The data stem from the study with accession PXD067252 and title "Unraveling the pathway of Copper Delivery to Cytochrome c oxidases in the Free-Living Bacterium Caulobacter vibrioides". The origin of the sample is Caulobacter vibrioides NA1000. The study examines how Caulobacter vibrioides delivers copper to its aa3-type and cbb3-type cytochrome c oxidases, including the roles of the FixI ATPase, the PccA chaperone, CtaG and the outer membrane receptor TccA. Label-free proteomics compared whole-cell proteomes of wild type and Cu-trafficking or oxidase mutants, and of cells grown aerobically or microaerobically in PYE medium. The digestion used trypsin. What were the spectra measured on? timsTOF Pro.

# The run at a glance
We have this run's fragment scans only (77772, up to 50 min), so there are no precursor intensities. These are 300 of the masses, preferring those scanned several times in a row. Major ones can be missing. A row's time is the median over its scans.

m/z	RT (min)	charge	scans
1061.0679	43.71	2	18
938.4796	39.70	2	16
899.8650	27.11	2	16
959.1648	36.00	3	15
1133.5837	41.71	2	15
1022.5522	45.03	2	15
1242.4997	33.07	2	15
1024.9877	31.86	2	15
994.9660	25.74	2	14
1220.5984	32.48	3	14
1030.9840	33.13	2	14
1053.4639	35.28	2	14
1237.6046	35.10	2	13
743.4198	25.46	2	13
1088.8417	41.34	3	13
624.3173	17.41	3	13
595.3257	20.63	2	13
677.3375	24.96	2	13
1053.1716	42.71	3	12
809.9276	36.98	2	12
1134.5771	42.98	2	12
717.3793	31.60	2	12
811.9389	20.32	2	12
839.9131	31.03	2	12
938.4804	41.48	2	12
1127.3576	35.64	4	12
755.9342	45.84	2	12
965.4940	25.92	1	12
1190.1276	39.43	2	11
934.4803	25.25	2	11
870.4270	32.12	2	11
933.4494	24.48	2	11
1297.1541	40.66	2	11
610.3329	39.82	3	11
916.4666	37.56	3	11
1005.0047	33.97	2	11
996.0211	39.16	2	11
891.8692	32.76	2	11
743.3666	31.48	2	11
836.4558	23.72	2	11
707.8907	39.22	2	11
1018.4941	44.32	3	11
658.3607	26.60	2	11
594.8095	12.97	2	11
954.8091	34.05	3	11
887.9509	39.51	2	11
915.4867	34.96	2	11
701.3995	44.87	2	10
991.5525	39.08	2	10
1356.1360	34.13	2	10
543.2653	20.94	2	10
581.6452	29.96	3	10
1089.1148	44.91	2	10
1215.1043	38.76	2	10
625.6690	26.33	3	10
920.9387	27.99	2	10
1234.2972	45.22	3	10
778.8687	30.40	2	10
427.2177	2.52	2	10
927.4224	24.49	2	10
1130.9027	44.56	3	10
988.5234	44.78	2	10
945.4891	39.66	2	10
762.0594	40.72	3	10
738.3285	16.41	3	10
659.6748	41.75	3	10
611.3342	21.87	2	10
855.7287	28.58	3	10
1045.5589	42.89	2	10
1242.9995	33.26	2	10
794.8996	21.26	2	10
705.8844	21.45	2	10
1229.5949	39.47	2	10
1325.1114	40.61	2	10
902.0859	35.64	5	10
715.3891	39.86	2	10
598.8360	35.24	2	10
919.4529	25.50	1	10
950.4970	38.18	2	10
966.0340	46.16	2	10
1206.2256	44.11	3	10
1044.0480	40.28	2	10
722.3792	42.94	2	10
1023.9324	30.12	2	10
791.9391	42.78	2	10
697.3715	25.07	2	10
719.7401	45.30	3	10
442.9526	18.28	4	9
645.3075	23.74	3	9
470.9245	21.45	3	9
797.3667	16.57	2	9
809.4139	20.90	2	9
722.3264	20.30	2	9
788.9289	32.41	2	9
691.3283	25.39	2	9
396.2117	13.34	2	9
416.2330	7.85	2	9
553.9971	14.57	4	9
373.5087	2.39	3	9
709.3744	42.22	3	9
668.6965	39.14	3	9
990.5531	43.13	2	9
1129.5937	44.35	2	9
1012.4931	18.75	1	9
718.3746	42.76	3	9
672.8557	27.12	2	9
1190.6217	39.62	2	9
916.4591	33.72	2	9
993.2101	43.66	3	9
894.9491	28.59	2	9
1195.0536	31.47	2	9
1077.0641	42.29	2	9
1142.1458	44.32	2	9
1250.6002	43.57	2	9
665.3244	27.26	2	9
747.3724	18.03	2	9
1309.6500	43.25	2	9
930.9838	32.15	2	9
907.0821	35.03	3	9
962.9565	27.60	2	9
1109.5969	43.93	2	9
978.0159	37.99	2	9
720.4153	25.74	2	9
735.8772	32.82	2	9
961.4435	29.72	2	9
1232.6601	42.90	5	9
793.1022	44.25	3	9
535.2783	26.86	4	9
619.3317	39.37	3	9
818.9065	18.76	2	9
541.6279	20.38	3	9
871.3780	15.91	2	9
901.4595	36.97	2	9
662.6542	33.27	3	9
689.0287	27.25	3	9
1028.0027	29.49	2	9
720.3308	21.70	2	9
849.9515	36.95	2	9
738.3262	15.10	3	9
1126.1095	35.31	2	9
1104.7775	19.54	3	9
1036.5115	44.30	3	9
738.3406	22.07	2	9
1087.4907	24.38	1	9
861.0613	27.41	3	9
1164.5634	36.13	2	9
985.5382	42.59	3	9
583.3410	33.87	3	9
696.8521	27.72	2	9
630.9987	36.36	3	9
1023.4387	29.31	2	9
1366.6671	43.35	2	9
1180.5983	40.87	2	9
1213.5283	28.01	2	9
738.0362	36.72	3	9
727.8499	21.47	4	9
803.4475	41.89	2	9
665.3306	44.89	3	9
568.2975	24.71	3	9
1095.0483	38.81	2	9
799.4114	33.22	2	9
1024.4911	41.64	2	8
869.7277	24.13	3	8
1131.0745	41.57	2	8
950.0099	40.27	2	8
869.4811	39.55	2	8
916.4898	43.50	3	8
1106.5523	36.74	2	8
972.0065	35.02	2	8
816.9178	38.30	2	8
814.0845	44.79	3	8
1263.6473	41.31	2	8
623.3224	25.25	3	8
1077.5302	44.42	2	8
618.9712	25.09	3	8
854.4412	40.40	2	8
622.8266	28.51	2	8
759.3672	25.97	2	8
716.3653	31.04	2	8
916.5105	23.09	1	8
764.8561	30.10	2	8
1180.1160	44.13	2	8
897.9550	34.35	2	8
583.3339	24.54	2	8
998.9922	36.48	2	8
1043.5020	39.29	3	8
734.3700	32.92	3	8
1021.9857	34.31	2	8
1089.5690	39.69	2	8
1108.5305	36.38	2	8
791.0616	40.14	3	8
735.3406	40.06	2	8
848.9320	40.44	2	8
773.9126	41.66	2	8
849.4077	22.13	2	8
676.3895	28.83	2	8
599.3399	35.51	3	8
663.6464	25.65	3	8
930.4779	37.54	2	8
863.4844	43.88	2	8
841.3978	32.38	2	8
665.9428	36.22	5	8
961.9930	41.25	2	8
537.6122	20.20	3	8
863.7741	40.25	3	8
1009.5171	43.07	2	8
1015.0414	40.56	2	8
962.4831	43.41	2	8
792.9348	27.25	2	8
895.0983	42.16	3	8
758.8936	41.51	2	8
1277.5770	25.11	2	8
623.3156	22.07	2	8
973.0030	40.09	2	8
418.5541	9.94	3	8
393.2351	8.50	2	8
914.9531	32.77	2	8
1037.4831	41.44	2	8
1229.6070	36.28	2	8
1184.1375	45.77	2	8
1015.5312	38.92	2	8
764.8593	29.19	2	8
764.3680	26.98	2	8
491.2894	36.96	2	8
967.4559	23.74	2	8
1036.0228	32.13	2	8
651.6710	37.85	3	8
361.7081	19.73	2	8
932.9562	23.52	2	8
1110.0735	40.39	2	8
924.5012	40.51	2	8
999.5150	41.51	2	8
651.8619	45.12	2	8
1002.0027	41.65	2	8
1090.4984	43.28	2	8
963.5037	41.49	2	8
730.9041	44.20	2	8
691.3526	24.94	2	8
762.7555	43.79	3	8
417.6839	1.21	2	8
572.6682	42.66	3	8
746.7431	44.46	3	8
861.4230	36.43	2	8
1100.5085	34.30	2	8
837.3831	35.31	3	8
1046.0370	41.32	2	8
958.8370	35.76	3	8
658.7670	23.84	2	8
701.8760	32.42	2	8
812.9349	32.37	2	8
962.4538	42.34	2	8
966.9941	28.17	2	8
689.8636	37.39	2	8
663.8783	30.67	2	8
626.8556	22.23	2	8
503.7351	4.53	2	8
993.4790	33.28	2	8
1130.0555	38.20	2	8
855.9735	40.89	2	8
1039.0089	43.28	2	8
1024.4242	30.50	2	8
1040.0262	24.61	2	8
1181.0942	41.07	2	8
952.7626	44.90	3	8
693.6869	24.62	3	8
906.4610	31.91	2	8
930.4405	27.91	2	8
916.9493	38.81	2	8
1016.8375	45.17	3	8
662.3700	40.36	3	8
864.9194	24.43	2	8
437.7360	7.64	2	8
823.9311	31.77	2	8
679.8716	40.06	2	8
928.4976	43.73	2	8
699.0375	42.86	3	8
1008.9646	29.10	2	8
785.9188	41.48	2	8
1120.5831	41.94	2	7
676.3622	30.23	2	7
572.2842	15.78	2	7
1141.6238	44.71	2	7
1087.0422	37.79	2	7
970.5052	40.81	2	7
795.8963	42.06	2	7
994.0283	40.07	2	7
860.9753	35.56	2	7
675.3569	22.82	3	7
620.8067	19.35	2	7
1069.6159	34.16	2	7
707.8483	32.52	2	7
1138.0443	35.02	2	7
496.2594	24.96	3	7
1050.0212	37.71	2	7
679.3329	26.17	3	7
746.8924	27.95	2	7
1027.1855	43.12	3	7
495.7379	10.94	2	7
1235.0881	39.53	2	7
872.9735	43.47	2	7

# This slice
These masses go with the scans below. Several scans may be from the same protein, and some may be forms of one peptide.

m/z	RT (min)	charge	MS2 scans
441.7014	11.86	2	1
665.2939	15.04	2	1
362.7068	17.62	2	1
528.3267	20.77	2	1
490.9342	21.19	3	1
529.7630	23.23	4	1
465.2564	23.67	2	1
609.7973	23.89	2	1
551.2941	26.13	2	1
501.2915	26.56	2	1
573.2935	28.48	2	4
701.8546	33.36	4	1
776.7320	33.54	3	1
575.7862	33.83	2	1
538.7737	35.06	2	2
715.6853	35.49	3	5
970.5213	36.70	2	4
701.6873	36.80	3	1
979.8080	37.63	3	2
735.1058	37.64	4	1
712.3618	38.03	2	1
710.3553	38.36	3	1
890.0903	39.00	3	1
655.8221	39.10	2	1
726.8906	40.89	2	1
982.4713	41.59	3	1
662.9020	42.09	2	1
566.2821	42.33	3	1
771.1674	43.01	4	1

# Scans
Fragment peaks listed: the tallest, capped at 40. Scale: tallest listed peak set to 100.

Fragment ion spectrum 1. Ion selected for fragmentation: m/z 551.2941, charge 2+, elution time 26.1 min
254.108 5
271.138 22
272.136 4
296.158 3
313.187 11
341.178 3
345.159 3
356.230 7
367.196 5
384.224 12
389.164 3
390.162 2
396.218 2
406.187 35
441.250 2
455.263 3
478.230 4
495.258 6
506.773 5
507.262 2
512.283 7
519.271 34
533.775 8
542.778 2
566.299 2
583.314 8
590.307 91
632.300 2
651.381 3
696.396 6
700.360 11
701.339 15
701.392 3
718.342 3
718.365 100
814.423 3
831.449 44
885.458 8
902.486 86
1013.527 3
Ions assigned:
mz,ion
406.187,y3
519.271,y4
590.307,y5
718.365,y6
831.449,y7
902.486,y8
271.138,b3
384.224,b4
512.283,b5
583.314,b6
696.396,b7
389.164,y3-NH3
701.339,y6-NH3
814.423,y7-NH3
885.458,y8-NH3
1013.527,y9-NH3
507.262,y9-NH3^2+
367.196,b4-NH3
495.258,b5-NH3
566.299,b6-NH3
356.230,a4
542.778,precursor-NH3^2+
313.187,internal-QAL
345.159,internal-IAC(+57.02)
Best hit: AQALQAIAC(+57.02)R (moderate, 70%); else AQALQALAC(+57.02)R (very weak, 30%)
Protein: Cobyric acid synthase (cobQ, A0A0H3C8A6)

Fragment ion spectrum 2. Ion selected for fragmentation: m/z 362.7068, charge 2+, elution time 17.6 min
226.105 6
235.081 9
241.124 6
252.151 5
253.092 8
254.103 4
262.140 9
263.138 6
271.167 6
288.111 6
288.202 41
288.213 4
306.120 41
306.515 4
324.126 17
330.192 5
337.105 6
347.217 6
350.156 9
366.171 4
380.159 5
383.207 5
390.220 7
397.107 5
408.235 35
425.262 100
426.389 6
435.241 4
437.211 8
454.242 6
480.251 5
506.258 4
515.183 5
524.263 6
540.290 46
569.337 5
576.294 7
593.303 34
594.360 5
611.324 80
Ions assigned:
mz,ion
540.290,y6
611.324,y7
Best hit: IAHGAGAK (very weak, 30%)
Protein: a variant or close relative of L-methionine gamma-lyase (CCNA_03271, A0A0H3CCV9), if the peptide is right

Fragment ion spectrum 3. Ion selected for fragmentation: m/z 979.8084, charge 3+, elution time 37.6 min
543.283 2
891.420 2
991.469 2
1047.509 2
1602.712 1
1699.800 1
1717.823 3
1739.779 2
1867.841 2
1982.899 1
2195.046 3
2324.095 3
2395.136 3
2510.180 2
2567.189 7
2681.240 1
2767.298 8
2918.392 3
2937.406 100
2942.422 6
Ions assigned:
mz,ion
891.420,y7
1602.712,y14
1739.779,y15
1867.841,y16
1047.509,y18^2+
2195.046,y19
2324.095,y20
2395.136,y21
2510.180,y22
2567.189,y23
2767.298,y25
543.283,b6
2937.406,precursor
Best hit: AVSLGDAETLIQHPASMTHSPYTPEER (strong, 90%)
Protein: L-methionine gamma-lyase (CCNA_03271, A0A0H3CCV9)

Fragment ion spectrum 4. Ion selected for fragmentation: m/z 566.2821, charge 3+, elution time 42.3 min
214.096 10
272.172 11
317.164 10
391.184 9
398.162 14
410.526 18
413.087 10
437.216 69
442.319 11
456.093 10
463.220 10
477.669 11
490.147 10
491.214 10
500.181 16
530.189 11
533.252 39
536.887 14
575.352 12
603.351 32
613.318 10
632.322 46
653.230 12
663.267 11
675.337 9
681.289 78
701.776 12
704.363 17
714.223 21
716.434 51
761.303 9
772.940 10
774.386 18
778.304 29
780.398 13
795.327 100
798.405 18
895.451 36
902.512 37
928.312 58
Ions assigned:
mz,ion
437.216,y3
681.289,y5
795.327,y6
398.162,y6^2+
491.214,y7^2+
603.351,b5
716.434,b6
902.512,b7
704.363,b11^2+
663.267,y5-H2O
778.304,y6-NH3
575.352,a5
Best hit: KVFLDLWNDEFDR (very strong, 99%)
Protein: Ribonuclease 3 (rnc, B8H627)

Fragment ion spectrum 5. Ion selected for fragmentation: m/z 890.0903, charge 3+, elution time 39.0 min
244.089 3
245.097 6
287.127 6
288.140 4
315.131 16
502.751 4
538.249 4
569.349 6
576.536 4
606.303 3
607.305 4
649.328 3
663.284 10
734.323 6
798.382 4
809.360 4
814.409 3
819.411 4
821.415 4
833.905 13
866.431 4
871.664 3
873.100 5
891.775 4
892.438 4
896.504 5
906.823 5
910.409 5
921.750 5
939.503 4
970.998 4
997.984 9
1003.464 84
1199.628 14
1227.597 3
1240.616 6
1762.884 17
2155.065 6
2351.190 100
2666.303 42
Ions assigned:
mz,ion
663.284,y6
734.323,y7
1003.464,y10
569.349,b5
896.504,b8
1199.628,b11-H2O
Best hit: VALERPMVSFSFDDAPATAC(+57.02)EAGAR (weak, 60%)
Protein: Chitooligosaccharide deacetylase (hfsH, A0A0H3C9Z1), if the peptide is right

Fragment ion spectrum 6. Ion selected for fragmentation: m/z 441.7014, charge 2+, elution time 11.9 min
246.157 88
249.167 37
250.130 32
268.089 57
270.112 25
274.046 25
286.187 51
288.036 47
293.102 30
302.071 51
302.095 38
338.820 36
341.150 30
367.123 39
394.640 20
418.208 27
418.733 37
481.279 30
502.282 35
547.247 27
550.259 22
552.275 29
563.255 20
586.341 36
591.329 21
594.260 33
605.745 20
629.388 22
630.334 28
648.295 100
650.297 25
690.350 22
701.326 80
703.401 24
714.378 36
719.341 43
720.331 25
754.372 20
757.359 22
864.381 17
Ions assigned:
mz,ion
246.157,y2
547.247,y5
648.295,y6
719.341,y7
701.326,y7-H2O
Best hit: YATGEDAR (very strong, 99%)
Protein: Chitooligosaccharide deacetylase (hfsH, A0A0H3C9Z1)

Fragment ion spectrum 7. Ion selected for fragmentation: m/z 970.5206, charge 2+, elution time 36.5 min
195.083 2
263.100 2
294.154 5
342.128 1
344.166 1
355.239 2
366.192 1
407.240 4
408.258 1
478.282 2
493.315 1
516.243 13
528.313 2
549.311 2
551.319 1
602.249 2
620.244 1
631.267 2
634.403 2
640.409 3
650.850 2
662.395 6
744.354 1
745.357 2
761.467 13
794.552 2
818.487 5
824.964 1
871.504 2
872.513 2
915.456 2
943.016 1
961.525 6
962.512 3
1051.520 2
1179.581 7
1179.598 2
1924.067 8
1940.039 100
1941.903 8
Ions assigned:
mz,ion
516.243,y4
631.267,y5
744.354,y6
1051.520,y9
1179.581,y11
294.154,b3
407.240,b4
478.282,b5
549.311,b6
662.395,b7
761.467,b8
818.487,b9
871.504,b10-H2O
634.403,a7
961.525,precursor-H2O^2+
1940.039,precursor
342.128,internal-DPE
Best hit: GHVIAALVGAHAVLDPEDR (very strong, 99%)
Protein: Cobyric acid synthase (cobQ, A0A0H3C8A6)

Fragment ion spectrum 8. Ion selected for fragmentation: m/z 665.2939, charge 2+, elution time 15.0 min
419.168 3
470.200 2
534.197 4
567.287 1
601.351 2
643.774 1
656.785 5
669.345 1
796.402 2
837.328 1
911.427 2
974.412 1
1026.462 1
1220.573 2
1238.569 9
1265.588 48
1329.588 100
Ions assigned:
mz,ion
567.287,y5
796.402,y7
911.427,y8
1026.462,y9
419.168,b3
534.197,b4
470.200,b4-CH4SO
656.785,precursor-NH3^2+
1329.588,precursor
Best hit: M(+15.99)RDDQTGFSTR (strong, 90%)
Protein: L-methionine gamma-lyase (CCNA_03271, A0A0H3CCV9)

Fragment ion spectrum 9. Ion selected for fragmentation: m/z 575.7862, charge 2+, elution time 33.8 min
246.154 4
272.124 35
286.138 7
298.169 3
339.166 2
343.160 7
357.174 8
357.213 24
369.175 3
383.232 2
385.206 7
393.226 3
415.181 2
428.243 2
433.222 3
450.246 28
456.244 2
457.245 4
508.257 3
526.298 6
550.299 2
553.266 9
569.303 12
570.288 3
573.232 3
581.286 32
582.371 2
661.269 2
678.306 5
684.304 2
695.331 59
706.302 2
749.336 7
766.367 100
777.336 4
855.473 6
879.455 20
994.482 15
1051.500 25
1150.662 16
Ions assigned:
mz,ion
246.154,y2
393.226,y3
450.246,y4
581.286,y5
695.331,y6
766.367,y7
879.455,y8
994.482,y9
1051.500,y10
272.124,b3
385.206,b4
456.244,b5
570.288,b6
433.222,y4-NH3
678.306,y6-NH3
749.336,y7-NH3
553.266,b6-NH3
684.304,b7-NH3
357.213,a4
286.138,internal-GDI
357.174,internal-GDIA
Best hit: VGDIANMGFAR (very strong, 99%)
Protein: Cobyric acid synthase (cobQ, A0A0H3C8A6)

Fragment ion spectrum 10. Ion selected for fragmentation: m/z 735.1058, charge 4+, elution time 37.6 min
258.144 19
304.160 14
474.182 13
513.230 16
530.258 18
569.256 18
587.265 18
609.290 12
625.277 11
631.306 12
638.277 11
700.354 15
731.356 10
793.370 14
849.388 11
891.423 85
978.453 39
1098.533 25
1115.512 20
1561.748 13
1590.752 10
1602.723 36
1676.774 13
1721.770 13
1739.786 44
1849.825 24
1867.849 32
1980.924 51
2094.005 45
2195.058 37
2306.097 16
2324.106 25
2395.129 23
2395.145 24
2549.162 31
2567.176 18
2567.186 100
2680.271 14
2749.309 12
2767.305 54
Same neutral mass as scan 3, in a different charge state and at about the same time. The peaks in common include scan 3's y14, y15, y16, y19, y20, y21, y23 and y25.
Ions assigned:
mz,ion
304.160,y2
530.258,y4
631.306,y5
891.423,y7
978.453,y8
1115.512,y9
1602.723,y14
1739.786,y15
1867.849,y16
1980.924,y17
2094.005,y18
2195.058,y19
2324.106,y20
2395.129,y21
2567.186,y23
2680.271,y24
2767.305,y25
258.144,b3
513.230,y4-NH3
1721.770,y15-H2O
1849.825,y16-H2O
2306.097,y20-H2O
2549.162,y23-H2O
2749.309,y25-H2O
625.277,internal-PASMTH
Best hit: AVSLGDAETLIQHPASMTHSPYTPEER (very strong, 99%)
Protein: L-methionine gamma-lyase (CCNA_03271, A0A0H3CCV9)

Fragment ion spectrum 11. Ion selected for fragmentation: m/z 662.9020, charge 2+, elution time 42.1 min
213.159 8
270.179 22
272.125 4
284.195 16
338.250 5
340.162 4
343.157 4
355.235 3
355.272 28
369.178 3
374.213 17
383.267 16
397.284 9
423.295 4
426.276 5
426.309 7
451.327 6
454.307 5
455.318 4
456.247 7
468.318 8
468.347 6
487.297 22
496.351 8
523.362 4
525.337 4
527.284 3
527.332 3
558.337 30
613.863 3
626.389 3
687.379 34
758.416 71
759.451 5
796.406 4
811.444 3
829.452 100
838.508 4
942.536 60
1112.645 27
Ions assigned:
mz,ion
374.213,y3
487.297,y4
558.337,y5
687.379,y6
758.416,y7
829.452,y8
942.536,y9
1112.645,y11
213.159,b2
270.179,b3
383.267,b4
496.351,b5
838.508,b9
811.444,y8-H2O
355.272,a4
272.125,internal-AAE
284.195,internal-LGL
355.235,internal-GLLA
397.284,internal-LGLL
Best hit: VLGLLAAEALAQR (very strong, 99%)
Protein: Ribonuclease 3 (rnc, B8H627)

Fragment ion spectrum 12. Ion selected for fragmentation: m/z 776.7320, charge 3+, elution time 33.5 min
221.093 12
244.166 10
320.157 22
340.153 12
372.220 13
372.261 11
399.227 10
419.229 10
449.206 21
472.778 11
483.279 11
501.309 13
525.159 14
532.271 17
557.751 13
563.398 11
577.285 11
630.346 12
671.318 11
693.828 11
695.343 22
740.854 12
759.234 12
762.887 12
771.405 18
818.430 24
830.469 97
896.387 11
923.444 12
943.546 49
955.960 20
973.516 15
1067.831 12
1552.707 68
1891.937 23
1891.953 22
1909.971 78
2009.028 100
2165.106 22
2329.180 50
Ions assigned:
mz,ion
244.166,y2
372.261,y3
501.309,y4
630.346,y5
372.220,y6^2+
830.469,y7
943.546,y8
1909.971,y16
2009.028,y17
2165.106,y19
221.093,b2
320.157,b3
419.229,b4
695.343,b6
1891.953,y16-H2O
740.854,b13-H2O^2+
Best hit: YGVVEFDKQM(+15.99)TALSIEEKPK (very strong, 99%)
Protein: Glucose-1-phosphate thymidylyltransferase (CCNA_01199, A0A0H3C7C7)

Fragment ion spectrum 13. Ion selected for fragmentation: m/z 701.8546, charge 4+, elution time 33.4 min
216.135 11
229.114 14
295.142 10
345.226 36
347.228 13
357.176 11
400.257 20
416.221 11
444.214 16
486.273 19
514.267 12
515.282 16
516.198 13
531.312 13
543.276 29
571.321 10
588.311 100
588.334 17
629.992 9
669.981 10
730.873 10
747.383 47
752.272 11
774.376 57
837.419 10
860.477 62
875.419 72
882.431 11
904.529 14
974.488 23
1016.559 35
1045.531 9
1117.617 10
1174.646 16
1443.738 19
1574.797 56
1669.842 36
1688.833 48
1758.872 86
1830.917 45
Ions assigned:
mz,ion
345.226,y3
588.311,y6
774.376,y8
875.419,y9
974.488,y10
1045.531,y11
531.312,b5
730.873,b13^2+
1574.797,b14
1688.833,b15
1830.917,b17
514.267,y5-NH3
1443.738,b13-NH3
357.176,internal-GGEI
Best hit: GFAVRPFKPQNMSNNAAVTADGGEIGR (strong, 90%)
Protein: Cobyric acid synthase (cobQ, A0A0H3C8A6)
Probably co-isolated: VEGTGVLGDEVTVK, charge 2, m/z 701.87; its peaks: y3 347.228, b5 444.214, b6 543.276, y8 860.477, y10 1016.559, y11 1117.617

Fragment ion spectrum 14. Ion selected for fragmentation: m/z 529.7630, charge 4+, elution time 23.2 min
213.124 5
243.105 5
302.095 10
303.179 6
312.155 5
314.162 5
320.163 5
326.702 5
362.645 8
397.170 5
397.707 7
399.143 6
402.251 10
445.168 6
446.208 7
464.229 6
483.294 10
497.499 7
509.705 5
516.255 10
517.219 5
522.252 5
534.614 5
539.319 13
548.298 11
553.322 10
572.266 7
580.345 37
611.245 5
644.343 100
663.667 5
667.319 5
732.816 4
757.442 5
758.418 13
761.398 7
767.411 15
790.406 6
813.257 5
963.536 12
Ions assigned:
mz,ion
303.179,y3
402.251,y4
326.702,y6^2+
767.411,y7
963.536,y9
497.499,y18^4+
732.816,b13^2+
572.266,b15^3+
790.406,y14-NH3^2+
Best hit: ESSDTERHPNPVDLHVGAR (strong, 90%)
Protein: HTH transcriptional regulator (hipB, A0A0H3C2L6)

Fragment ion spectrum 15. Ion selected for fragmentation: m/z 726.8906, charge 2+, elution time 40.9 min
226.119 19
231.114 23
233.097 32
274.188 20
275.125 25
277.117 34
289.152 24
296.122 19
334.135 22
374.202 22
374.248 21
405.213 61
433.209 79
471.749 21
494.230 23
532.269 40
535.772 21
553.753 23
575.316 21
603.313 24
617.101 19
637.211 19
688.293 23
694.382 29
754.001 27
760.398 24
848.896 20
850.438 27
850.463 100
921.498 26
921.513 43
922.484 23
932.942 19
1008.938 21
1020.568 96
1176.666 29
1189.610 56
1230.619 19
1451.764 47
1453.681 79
Ions assigned:
mz,ion
694.382,y6
850.463,y8
921.498,y9
1020.568,y10
1176.666,y12
277.117,b2
334.135,b3
433.209,b4
532.269,b5
603.313,b6
1189.610,b12-H2O
405.213,a4
575.316,a6
Best hit: FEGVVAGVVADYVK (strong, 90%)
Protein: N-acetylglutamate synthase domain protein (CCNA_00191, A0A0H3C2Z8)

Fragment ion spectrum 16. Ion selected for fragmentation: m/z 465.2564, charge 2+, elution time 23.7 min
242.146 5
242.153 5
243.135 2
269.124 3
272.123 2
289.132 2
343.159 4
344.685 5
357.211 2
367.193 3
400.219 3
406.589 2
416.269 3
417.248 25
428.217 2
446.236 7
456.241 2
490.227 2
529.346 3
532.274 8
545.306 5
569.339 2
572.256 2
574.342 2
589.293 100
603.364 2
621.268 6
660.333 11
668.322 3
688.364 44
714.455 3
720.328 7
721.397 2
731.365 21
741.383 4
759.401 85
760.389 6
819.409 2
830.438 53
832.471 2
Ions assigned:
mz,ion
417.248,y3
532.274,y4
589.293,y5
688.364,y6
344.685,y6^2+
759.401,y7
830.438,y8
242.153,b3
400.219,y3-NH3
741.383,y7-H2O
243.135,internal-LE
272.123,internal-VGD
343.159,internal-AVGD
Best hit: VAAVGDLER (very strong, 99%)
Protein: Ribonuclease 3 (rnc, B8H627)

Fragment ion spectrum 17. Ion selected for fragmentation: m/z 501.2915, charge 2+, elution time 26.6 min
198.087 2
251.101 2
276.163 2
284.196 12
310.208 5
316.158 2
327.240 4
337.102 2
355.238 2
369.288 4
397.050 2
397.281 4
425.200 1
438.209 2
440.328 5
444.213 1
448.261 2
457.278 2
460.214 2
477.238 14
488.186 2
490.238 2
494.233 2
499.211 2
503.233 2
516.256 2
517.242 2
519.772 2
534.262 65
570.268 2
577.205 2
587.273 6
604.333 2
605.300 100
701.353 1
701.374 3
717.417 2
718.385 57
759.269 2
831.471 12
Ions assigned:
mz,ion
276.163,y2
477.238,y5
534.262,y6
605.300,y7
718.385,y8
831.471,y9
284.196,b3
397.281,b4
316.158,y3-NH3
460.214,y5-NH3
516.256,y6-H2O
517.242,y6-NH3
701.353,y8-NH3
369.288,a4
Best hit: GIILAGGSGTR (very strong, 99%)
Protein: Glucose-1-phosphate thymidylyltransferase (CCNA_01199, A0A0H3C7C7)

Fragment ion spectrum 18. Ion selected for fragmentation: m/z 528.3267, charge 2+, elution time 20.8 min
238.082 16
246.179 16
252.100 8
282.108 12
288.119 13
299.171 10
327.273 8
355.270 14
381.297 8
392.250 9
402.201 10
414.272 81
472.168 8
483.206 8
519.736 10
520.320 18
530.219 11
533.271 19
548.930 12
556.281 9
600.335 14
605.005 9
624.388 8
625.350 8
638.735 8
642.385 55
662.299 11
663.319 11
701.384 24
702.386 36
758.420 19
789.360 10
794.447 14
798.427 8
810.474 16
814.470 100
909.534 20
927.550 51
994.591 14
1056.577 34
Ions assigned: none
Best hit: no confident match

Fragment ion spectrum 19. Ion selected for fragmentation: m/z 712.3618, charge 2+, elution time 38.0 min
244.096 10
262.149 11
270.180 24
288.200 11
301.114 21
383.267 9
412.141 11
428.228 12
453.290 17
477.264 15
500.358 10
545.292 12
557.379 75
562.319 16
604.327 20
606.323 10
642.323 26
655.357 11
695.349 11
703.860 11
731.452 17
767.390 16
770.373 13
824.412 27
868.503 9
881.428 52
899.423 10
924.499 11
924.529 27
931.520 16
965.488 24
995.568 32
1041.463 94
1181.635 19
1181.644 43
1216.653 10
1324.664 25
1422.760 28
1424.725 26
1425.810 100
Ions assigned:
mz,ion
604.327,y5
767.390,y6
824.412,y7
881.428,y8
1041.463,y9
1324.664,y12
270.180,b3
383.267,b4
703.860,precursor-NH3^2+
Best hit: VLGIC(+57.02)GGYQMLGR (weak, 50%); else VLGLC(+57.02)GGYQMLGR (weak, 50%)
Protein: Cobyric acid synthase (cobQ, A0A0H3C8A6)

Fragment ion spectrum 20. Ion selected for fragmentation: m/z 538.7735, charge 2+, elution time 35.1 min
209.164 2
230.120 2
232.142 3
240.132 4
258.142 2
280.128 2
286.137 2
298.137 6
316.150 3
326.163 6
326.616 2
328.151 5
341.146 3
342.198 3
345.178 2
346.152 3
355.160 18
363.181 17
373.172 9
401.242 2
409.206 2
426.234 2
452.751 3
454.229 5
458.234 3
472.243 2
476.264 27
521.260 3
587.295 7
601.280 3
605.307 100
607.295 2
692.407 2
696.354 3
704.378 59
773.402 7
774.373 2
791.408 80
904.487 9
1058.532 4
Ions assigned:
mz,ion
232.142,y2
363.181,y3
476.264,y4
605.307,y5
704.378,y6
791.408,y7
904.487,y8
452.751,y8^2+
286.137,b3
373.172,b4
472.243,b5
601.280,b6
346.152,y3-NH3
587.295,y5-H2O
773.402,y7-H2O
774.373,y7-NH3
355.160,b4-H2O
454.229,b5-H2O
696.354,b7-H2O
258.142,a3
345.178,a4
316.150,internal-DLS
Best hit: GDLSVELMGR (very strong, 99%)
Protein: Glucose-1-phosphate thymidylyltransferase (CCNA_01199, A0A0H3C7C7)

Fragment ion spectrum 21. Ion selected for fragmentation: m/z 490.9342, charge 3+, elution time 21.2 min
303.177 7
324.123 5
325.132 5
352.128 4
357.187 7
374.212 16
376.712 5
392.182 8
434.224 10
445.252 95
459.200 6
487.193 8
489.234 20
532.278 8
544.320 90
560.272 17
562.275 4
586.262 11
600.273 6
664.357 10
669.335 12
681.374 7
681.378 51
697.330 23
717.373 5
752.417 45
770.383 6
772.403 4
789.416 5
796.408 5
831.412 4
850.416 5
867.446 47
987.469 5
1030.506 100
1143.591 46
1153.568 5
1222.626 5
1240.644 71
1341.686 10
Ions assigned: none
Best hit: no confident match
Several fragments fit a peptide of similar m/z: KTPLYDAHVAAGAR, charge 3, m/z 490.60; its peaks: y3 303.177, y4 374.212, y5 445.252, y6 544.320, y7 681.378, y8 752.417, b7 789.416, y9 867.446, y10 1030.506, y11 1143.591, y12 1240.644, y13 1341.686

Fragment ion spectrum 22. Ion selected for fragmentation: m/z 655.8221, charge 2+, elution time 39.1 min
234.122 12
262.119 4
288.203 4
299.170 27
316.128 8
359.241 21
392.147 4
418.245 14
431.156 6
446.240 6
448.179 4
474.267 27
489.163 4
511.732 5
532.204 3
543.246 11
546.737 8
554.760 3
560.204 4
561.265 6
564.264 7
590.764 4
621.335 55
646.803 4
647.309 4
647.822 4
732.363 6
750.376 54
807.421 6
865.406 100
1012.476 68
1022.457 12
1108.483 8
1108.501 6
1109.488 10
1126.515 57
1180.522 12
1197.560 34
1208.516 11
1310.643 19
Ions assigned:
mz,ion
288.203,y2
359.241,y3
474.267,y4
621.335,y5
750.376,y6
865.406,y7
1012.476,y8
1126.515,y9
1197.560,y10
299.170,b3
446.240,b4
561.265,b5
732.363,y6-H2O
1108.501,y9-H2O
1109.488,y9-NH3
554.760,y9-H2O^2+
1180.522,y10-NH3
590.764,y10-NH3^2+
418.245,a4
647.309,precursor-NH3^2+
1310.643,precursor
234.122,internal-NF-CO
262.119,internal-NF
392.147,internal-FDE
Best hit: IANFDEFDALR (very strong, 99%)
Protein: Cobyric acid synthase (cobQ, A0A0H3C8A6)

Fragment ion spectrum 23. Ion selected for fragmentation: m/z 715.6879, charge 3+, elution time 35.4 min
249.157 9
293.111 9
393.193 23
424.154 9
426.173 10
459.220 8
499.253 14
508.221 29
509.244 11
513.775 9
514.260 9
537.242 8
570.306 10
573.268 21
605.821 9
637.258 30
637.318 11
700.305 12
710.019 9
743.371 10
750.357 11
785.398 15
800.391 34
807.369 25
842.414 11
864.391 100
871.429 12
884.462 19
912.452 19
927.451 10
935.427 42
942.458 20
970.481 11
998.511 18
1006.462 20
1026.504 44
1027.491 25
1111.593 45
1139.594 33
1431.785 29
Ions assigned:
mz,ion
393.193,y3
508.221,y4
637.258,y5
750.357,y6
807.369,y7
864.391,y8
935.427,y9
1006.462,y10
700.305,b7
912.452,b9
1026.504,b11
1139.594,b12
570.306,b12^2+
605.821,b13^2+
573.268,y5-CH4SO
743.371,y7-CH4SO
871.429,y9-CH4SO
800.391,y17-H2O^2+
249.157,a2
884.462,a9
998.511,a11
1111.593,a12
710.019,precursor-NH3^3+
Best hit: YLGGHGDLVGGIAAGGIEDM(+15.99)AR (very strong, 99%)
Protein: L-methionine gamma-lyase (CCNA_03271, A0A0H3CCV9)

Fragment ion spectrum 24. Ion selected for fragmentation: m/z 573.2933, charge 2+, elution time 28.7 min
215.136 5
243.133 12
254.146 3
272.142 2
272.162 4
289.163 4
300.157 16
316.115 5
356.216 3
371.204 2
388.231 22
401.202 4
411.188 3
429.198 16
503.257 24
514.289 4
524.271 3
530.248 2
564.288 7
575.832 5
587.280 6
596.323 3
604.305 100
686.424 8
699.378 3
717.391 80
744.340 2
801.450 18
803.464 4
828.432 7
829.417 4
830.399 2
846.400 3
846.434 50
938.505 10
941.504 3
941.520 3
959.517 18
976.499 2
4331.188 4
Ions assigned:
mz,ion
289.163,y2
388.231,y3
503.257,y4
604.305,y5
717.391,y6
846.434,y7
959.517,y8
300.157,b3
429.198,b4
371.204,y3-NH3
587.280,y5-NH3
699.378,y6-H2O
941.504,y8-H2O
411.188,b4-H2O
524.271,b5-H2O
272.162,a3
401.202,a4
564.288,precursor-H2O^2+
243.133,internal-EL
Best hit: GELEITDVNR (very strong, 99%)
Protein: Glucose-1-phosphate thymidylyltransferase (CCNA_01199, A0A0H3C7C7)

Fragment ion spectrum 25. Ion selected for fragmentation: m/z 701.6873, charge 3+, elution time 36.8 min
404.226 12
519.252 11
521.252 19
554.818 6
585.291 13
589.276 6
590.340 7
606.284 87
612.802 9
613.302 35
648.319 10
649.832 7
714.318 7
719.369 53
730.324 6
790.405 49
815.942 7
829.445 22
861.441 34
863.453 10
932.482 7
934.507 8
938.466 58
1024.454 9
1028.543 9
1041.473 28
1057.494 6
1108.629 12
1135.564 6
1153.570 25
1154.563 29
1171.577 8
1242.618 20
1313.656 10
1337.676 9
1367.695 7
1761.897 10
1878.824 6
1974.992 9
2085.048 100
Ions assigned:
mz,ion
404.226,y3
519.252,y4
606.284,y5
719.369,y6
790.405,y7
861.441,y8
932.482,y9
938.466,y17^2+
1974.992,y18
1171.577,b10
1242.618,b11
1313.656,b12
1028.543,y10-NH3
714.318,b6-NH3
1041.473,b9-NH3
1153.570,b10-H2O
612.802,b11-H2O^2+
613.302,b11-NH3^2+
648.319,b12-H2O^2+
1154.563,b10-H2O iso1
Best hit: QVDMTRPETLAAAISDQTR (very strong, 99%)
Protein: L-methionine gamma-lyase (CCNA_03271, A0A0H3CCV9)

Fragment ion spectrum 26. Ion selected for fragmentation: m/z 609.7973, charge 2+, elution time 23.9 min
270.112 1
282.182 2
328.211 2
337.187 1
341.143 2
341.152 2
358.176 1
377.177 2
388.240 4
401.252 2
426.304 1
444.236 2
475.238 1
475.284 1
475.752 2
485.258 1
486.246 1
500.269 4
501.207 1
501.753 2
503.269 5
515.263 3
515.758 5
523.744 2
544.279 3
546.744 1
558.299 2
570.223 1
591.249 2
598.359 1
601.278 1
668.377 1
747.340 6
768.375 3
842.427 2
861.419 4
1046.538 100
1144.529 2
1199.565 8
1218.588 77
Ions assigned:
mz,ion
388.240,y3
503.269,y4
475.238,y8^2+
1046.538,y9
270.112,b3
341.143,b4
485.258,y4-H2O
486.246,y4-NH3
747.340,y6-H2O
861.419,y7-NH3
515.263,y9-NH3^2+
1144.529,y10-NH3
601.278,precursor-NH3^2+
1218.588,precursor
282.182,internal-PAL
544.279,internal-PALFD
Best hit: GDPALFDDGRR (very strong, 99%)
Protein: Cobyric acid synthase (cobQ, A0A0H3C8A6)

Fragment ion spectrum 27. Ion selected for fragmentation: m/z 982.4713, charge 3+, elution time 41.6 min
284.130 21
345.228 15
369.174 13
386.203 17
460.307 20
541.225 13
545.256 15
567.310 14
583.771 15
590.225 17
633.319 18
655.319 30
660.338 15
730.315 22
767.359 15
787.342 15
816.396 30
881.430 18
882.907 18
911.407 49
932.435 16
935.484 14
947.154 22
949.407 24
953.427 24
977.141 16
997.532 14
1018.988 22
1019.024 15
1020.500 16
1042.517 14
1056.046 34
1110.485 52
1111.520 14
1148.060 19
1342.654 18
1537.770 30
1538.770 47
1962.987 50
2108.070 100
Ions assigned:
mz,ion
284.130,y5^2+
767.359,y7
1110.485,y10
911.407,b10
881.430,y17-H2O^2+
932.435,y18-NH3^2+
Best hit: VADPDGVEGAPGTSEGLGLLDVETVM(+15.99)TGDK (weak, 60%)
Protein: Cobyric acid synthase (cobQ, A0A0H3C8A6), if the peptide is right

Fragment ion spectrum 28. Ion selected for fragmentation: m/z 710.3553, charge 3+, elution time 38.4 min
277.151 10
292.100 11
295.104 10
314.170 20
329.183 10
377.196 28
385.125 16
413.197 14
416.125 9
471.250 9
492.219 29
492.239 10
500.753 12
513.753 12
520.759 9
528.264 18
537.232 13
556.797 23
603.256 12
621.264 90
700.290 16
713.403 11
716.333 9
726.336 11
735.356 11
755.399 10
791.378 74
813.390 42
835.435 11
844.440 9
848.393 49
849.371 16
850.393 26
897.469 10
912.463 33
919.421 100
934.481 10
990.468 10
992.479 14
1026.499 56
Relative to scan 23, this peptide measures about 16.00 Da lighter. The peaks in common include that scan's b9 and b11. Shifted by that mass: that scan's y3 to 377.196, y4 to 492.219, y5 to 621.264, y7 to 791.378, y8 to 848.393.
Ions assigned:
mz,ion
377.196,y3
492.219,y4
621.264,y5
791.378,y7
848.393,y8
919.421,y9
990.468,y10
277.151,b2
528.264,b5
813.390,b8
912.463,b9
1026.499,b11
513.753,b11^2+
603.256,y5-H2O
716.333,y6-H2O
Best hit: YLGGHGDLVGGIAAGGIEDMAR (very strong, 99%)
Protein: L-methionine gamma-lyase (CCNA_03271, A0A0H3CCV9)

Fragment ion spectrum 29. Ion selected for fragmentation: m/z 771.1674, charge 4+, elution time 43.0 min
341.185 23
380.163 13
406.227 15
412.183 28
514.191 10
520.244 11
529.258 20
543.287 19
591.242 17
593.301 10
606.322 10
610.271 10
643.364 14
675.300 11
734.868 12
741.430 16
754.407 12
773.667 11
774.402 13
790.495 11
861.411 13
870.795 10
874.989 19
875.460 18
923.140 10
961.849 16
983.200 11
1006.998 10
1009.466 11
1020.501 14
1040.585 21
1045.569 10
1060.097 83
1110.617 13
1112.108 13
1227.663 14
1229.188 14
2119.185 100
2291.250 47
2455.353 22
Ions assigned:
mz,ion
406.227,y4
543.287,y5
741.430,y7
1040.585,y10
874.989,y17^2+
2119.185,y20
1060.097,y20^2+
1110.617,y21^2+
2291.250,y22
1227.663,y23^2+
961.849,y27^3+
Best hit: VVVDNTYATPC(+57.02)LTRPLALGADIVVHSATK (strong, 90%)
Protein: L-methionine gamma-lyase (CCNA_03271, A0A0H3CCV9)

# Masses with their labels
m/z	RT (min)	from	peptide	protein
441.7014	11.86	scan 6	YATGEDAR	hfsH
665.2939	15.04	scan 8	M(+15.99)RDDQTGFSTR	L-methionine gamma-lyase (A0A0H3CCV9)
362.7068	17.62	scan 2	IAHGAGAK (only a guess)	a variant or close relative of L-methionine gamma-lyase (A0A0H3CCV9), if the peptide is right
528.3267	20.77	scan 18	no label	-
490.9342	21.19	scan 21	no label	-
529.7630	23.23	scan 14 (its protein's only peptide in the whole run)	ESSDTERHPNPVDLHVGAR	hipB (rests on one peptide)
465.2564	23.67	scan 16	VAAVGDLER	rnc
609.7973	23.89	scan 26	GDPALFDDGRR	cobQ
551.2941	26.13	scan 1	AQALQAIAC(+57.02)R (I or L uncertain)	cobQ
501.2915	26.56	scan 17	GIILAGGSGTR	Glucose-1-phosphate thymidylyltransferase (A0A0H3C7C7)
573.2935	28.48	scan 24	GELEITDVNR	Glucose-1-phosphate thymidylyltransferase (A0A0H3C7C7)
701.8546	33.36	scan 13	GFAVRPFKPQNMSNNAAVTADGGEIGR	cobQ
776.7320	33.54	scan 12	YGVVEFDKQM(+15.99)TALSIEEKPK	Glucose-1-phosphate thymidylyltransferase (A0A0H3C7C7)
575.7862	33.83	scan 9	VGDIANMGFAR	cobQ
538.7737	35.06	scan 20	GDLSVELMGR	Glucose-1-phosphate thymidylyltransferase (A0A0H3C7C7)
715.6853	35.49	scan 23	YLGGHGDLVGGIAAGGIEDM(+15.99)AR	L-methionine gamma-lyase (A0A0H3CCV9)
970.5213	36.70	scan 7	GHVIAALVGAHAVLDPEDR	cobQ
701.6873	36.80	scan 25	QVDMTRPETLAAAISDQTR	L-methionine gamma-lyase (A0A0H3CCV9)
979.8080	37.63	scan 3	AVSLGDAETLIQHPASMTHSPYTPEER	L-methionine gamma-lyase (A0A0H3CCV9)
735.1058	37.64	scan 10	AVSLGDAETLIQHPASMTHSPYTPEER	L-methionine gamma-lyase (A0A0H3CCV9)
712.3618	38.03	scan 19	VLGIC(+57.02)GGYQMLGR (I or L uncertain)	cobQ
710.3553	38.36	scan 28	YLGGHGDLVGGIAAGGIEDMAR	L-methionine gamma-lyase (A0A0H3CCV9)
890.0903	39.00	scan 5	VALERPMVSFSFDDAPATAC(+57.02)EAGAR (uncertain)	hfsH, if the peptide is right
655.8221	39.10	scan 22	IANFDEFDALR	cobQ
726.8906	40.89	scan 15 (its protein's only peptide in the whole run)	FEGVVAGVVADYVK	N-acetylglutamate synthase domain protein (A0A0H3C2Z8) (rests on one peptide)
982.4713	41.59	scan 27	VADPDGVEGAPGTSEGLGLLDVETVM(+15.99)TGDK (uncertain)	cobQ, if the peptide is right
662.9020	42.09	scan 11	VLGLLAAEALAQR	rnc
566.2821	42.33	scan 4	KVFLDLWNDEFDR	rnc
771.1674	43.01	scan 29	VVVDNTYATPC(+57.02)LTRPLALGADIVVHSATK	L-methionine gamma-lyase (A0A0H3CCV9)

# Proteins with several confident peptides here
- Scans 1, 7, 9, 13, 19, 22 and 26: 7 peptides of Cobyric acid synthase (cobQ, A0A0H3C8A6). These scans cover residues 30-66, 143-153, 168-186, 199-209, 261-271 and 328-340 of its 484 residues. Scan 27 may belong here too.
- Scans 3, 8, 10, 23, 25, 28 and 29: 5 peptides of L-methionine gamma-lyase (CCNA_03271, A0A0H3CCV9). These scans cover residues 1-11, 132-150, 181-231 and 336-362 of its 401 residues. Scan 2 may belong here too.
- Scans 4, 11 and 16: 3 peptides of Ribonuclease 3 (rnc, B8H627). These scans cover residues 5-13, 54-66 and 141-153 of its 231 residues.
- Scans 12, 17, 20 and 24: 4 peptides of Glucose-1-phosphate thymidylyltransferase (CCNA_01199, A0A0H3C7C7). These scans cover residues 3-13, 143-162, 193-202 and 208-217 of its 289 residues.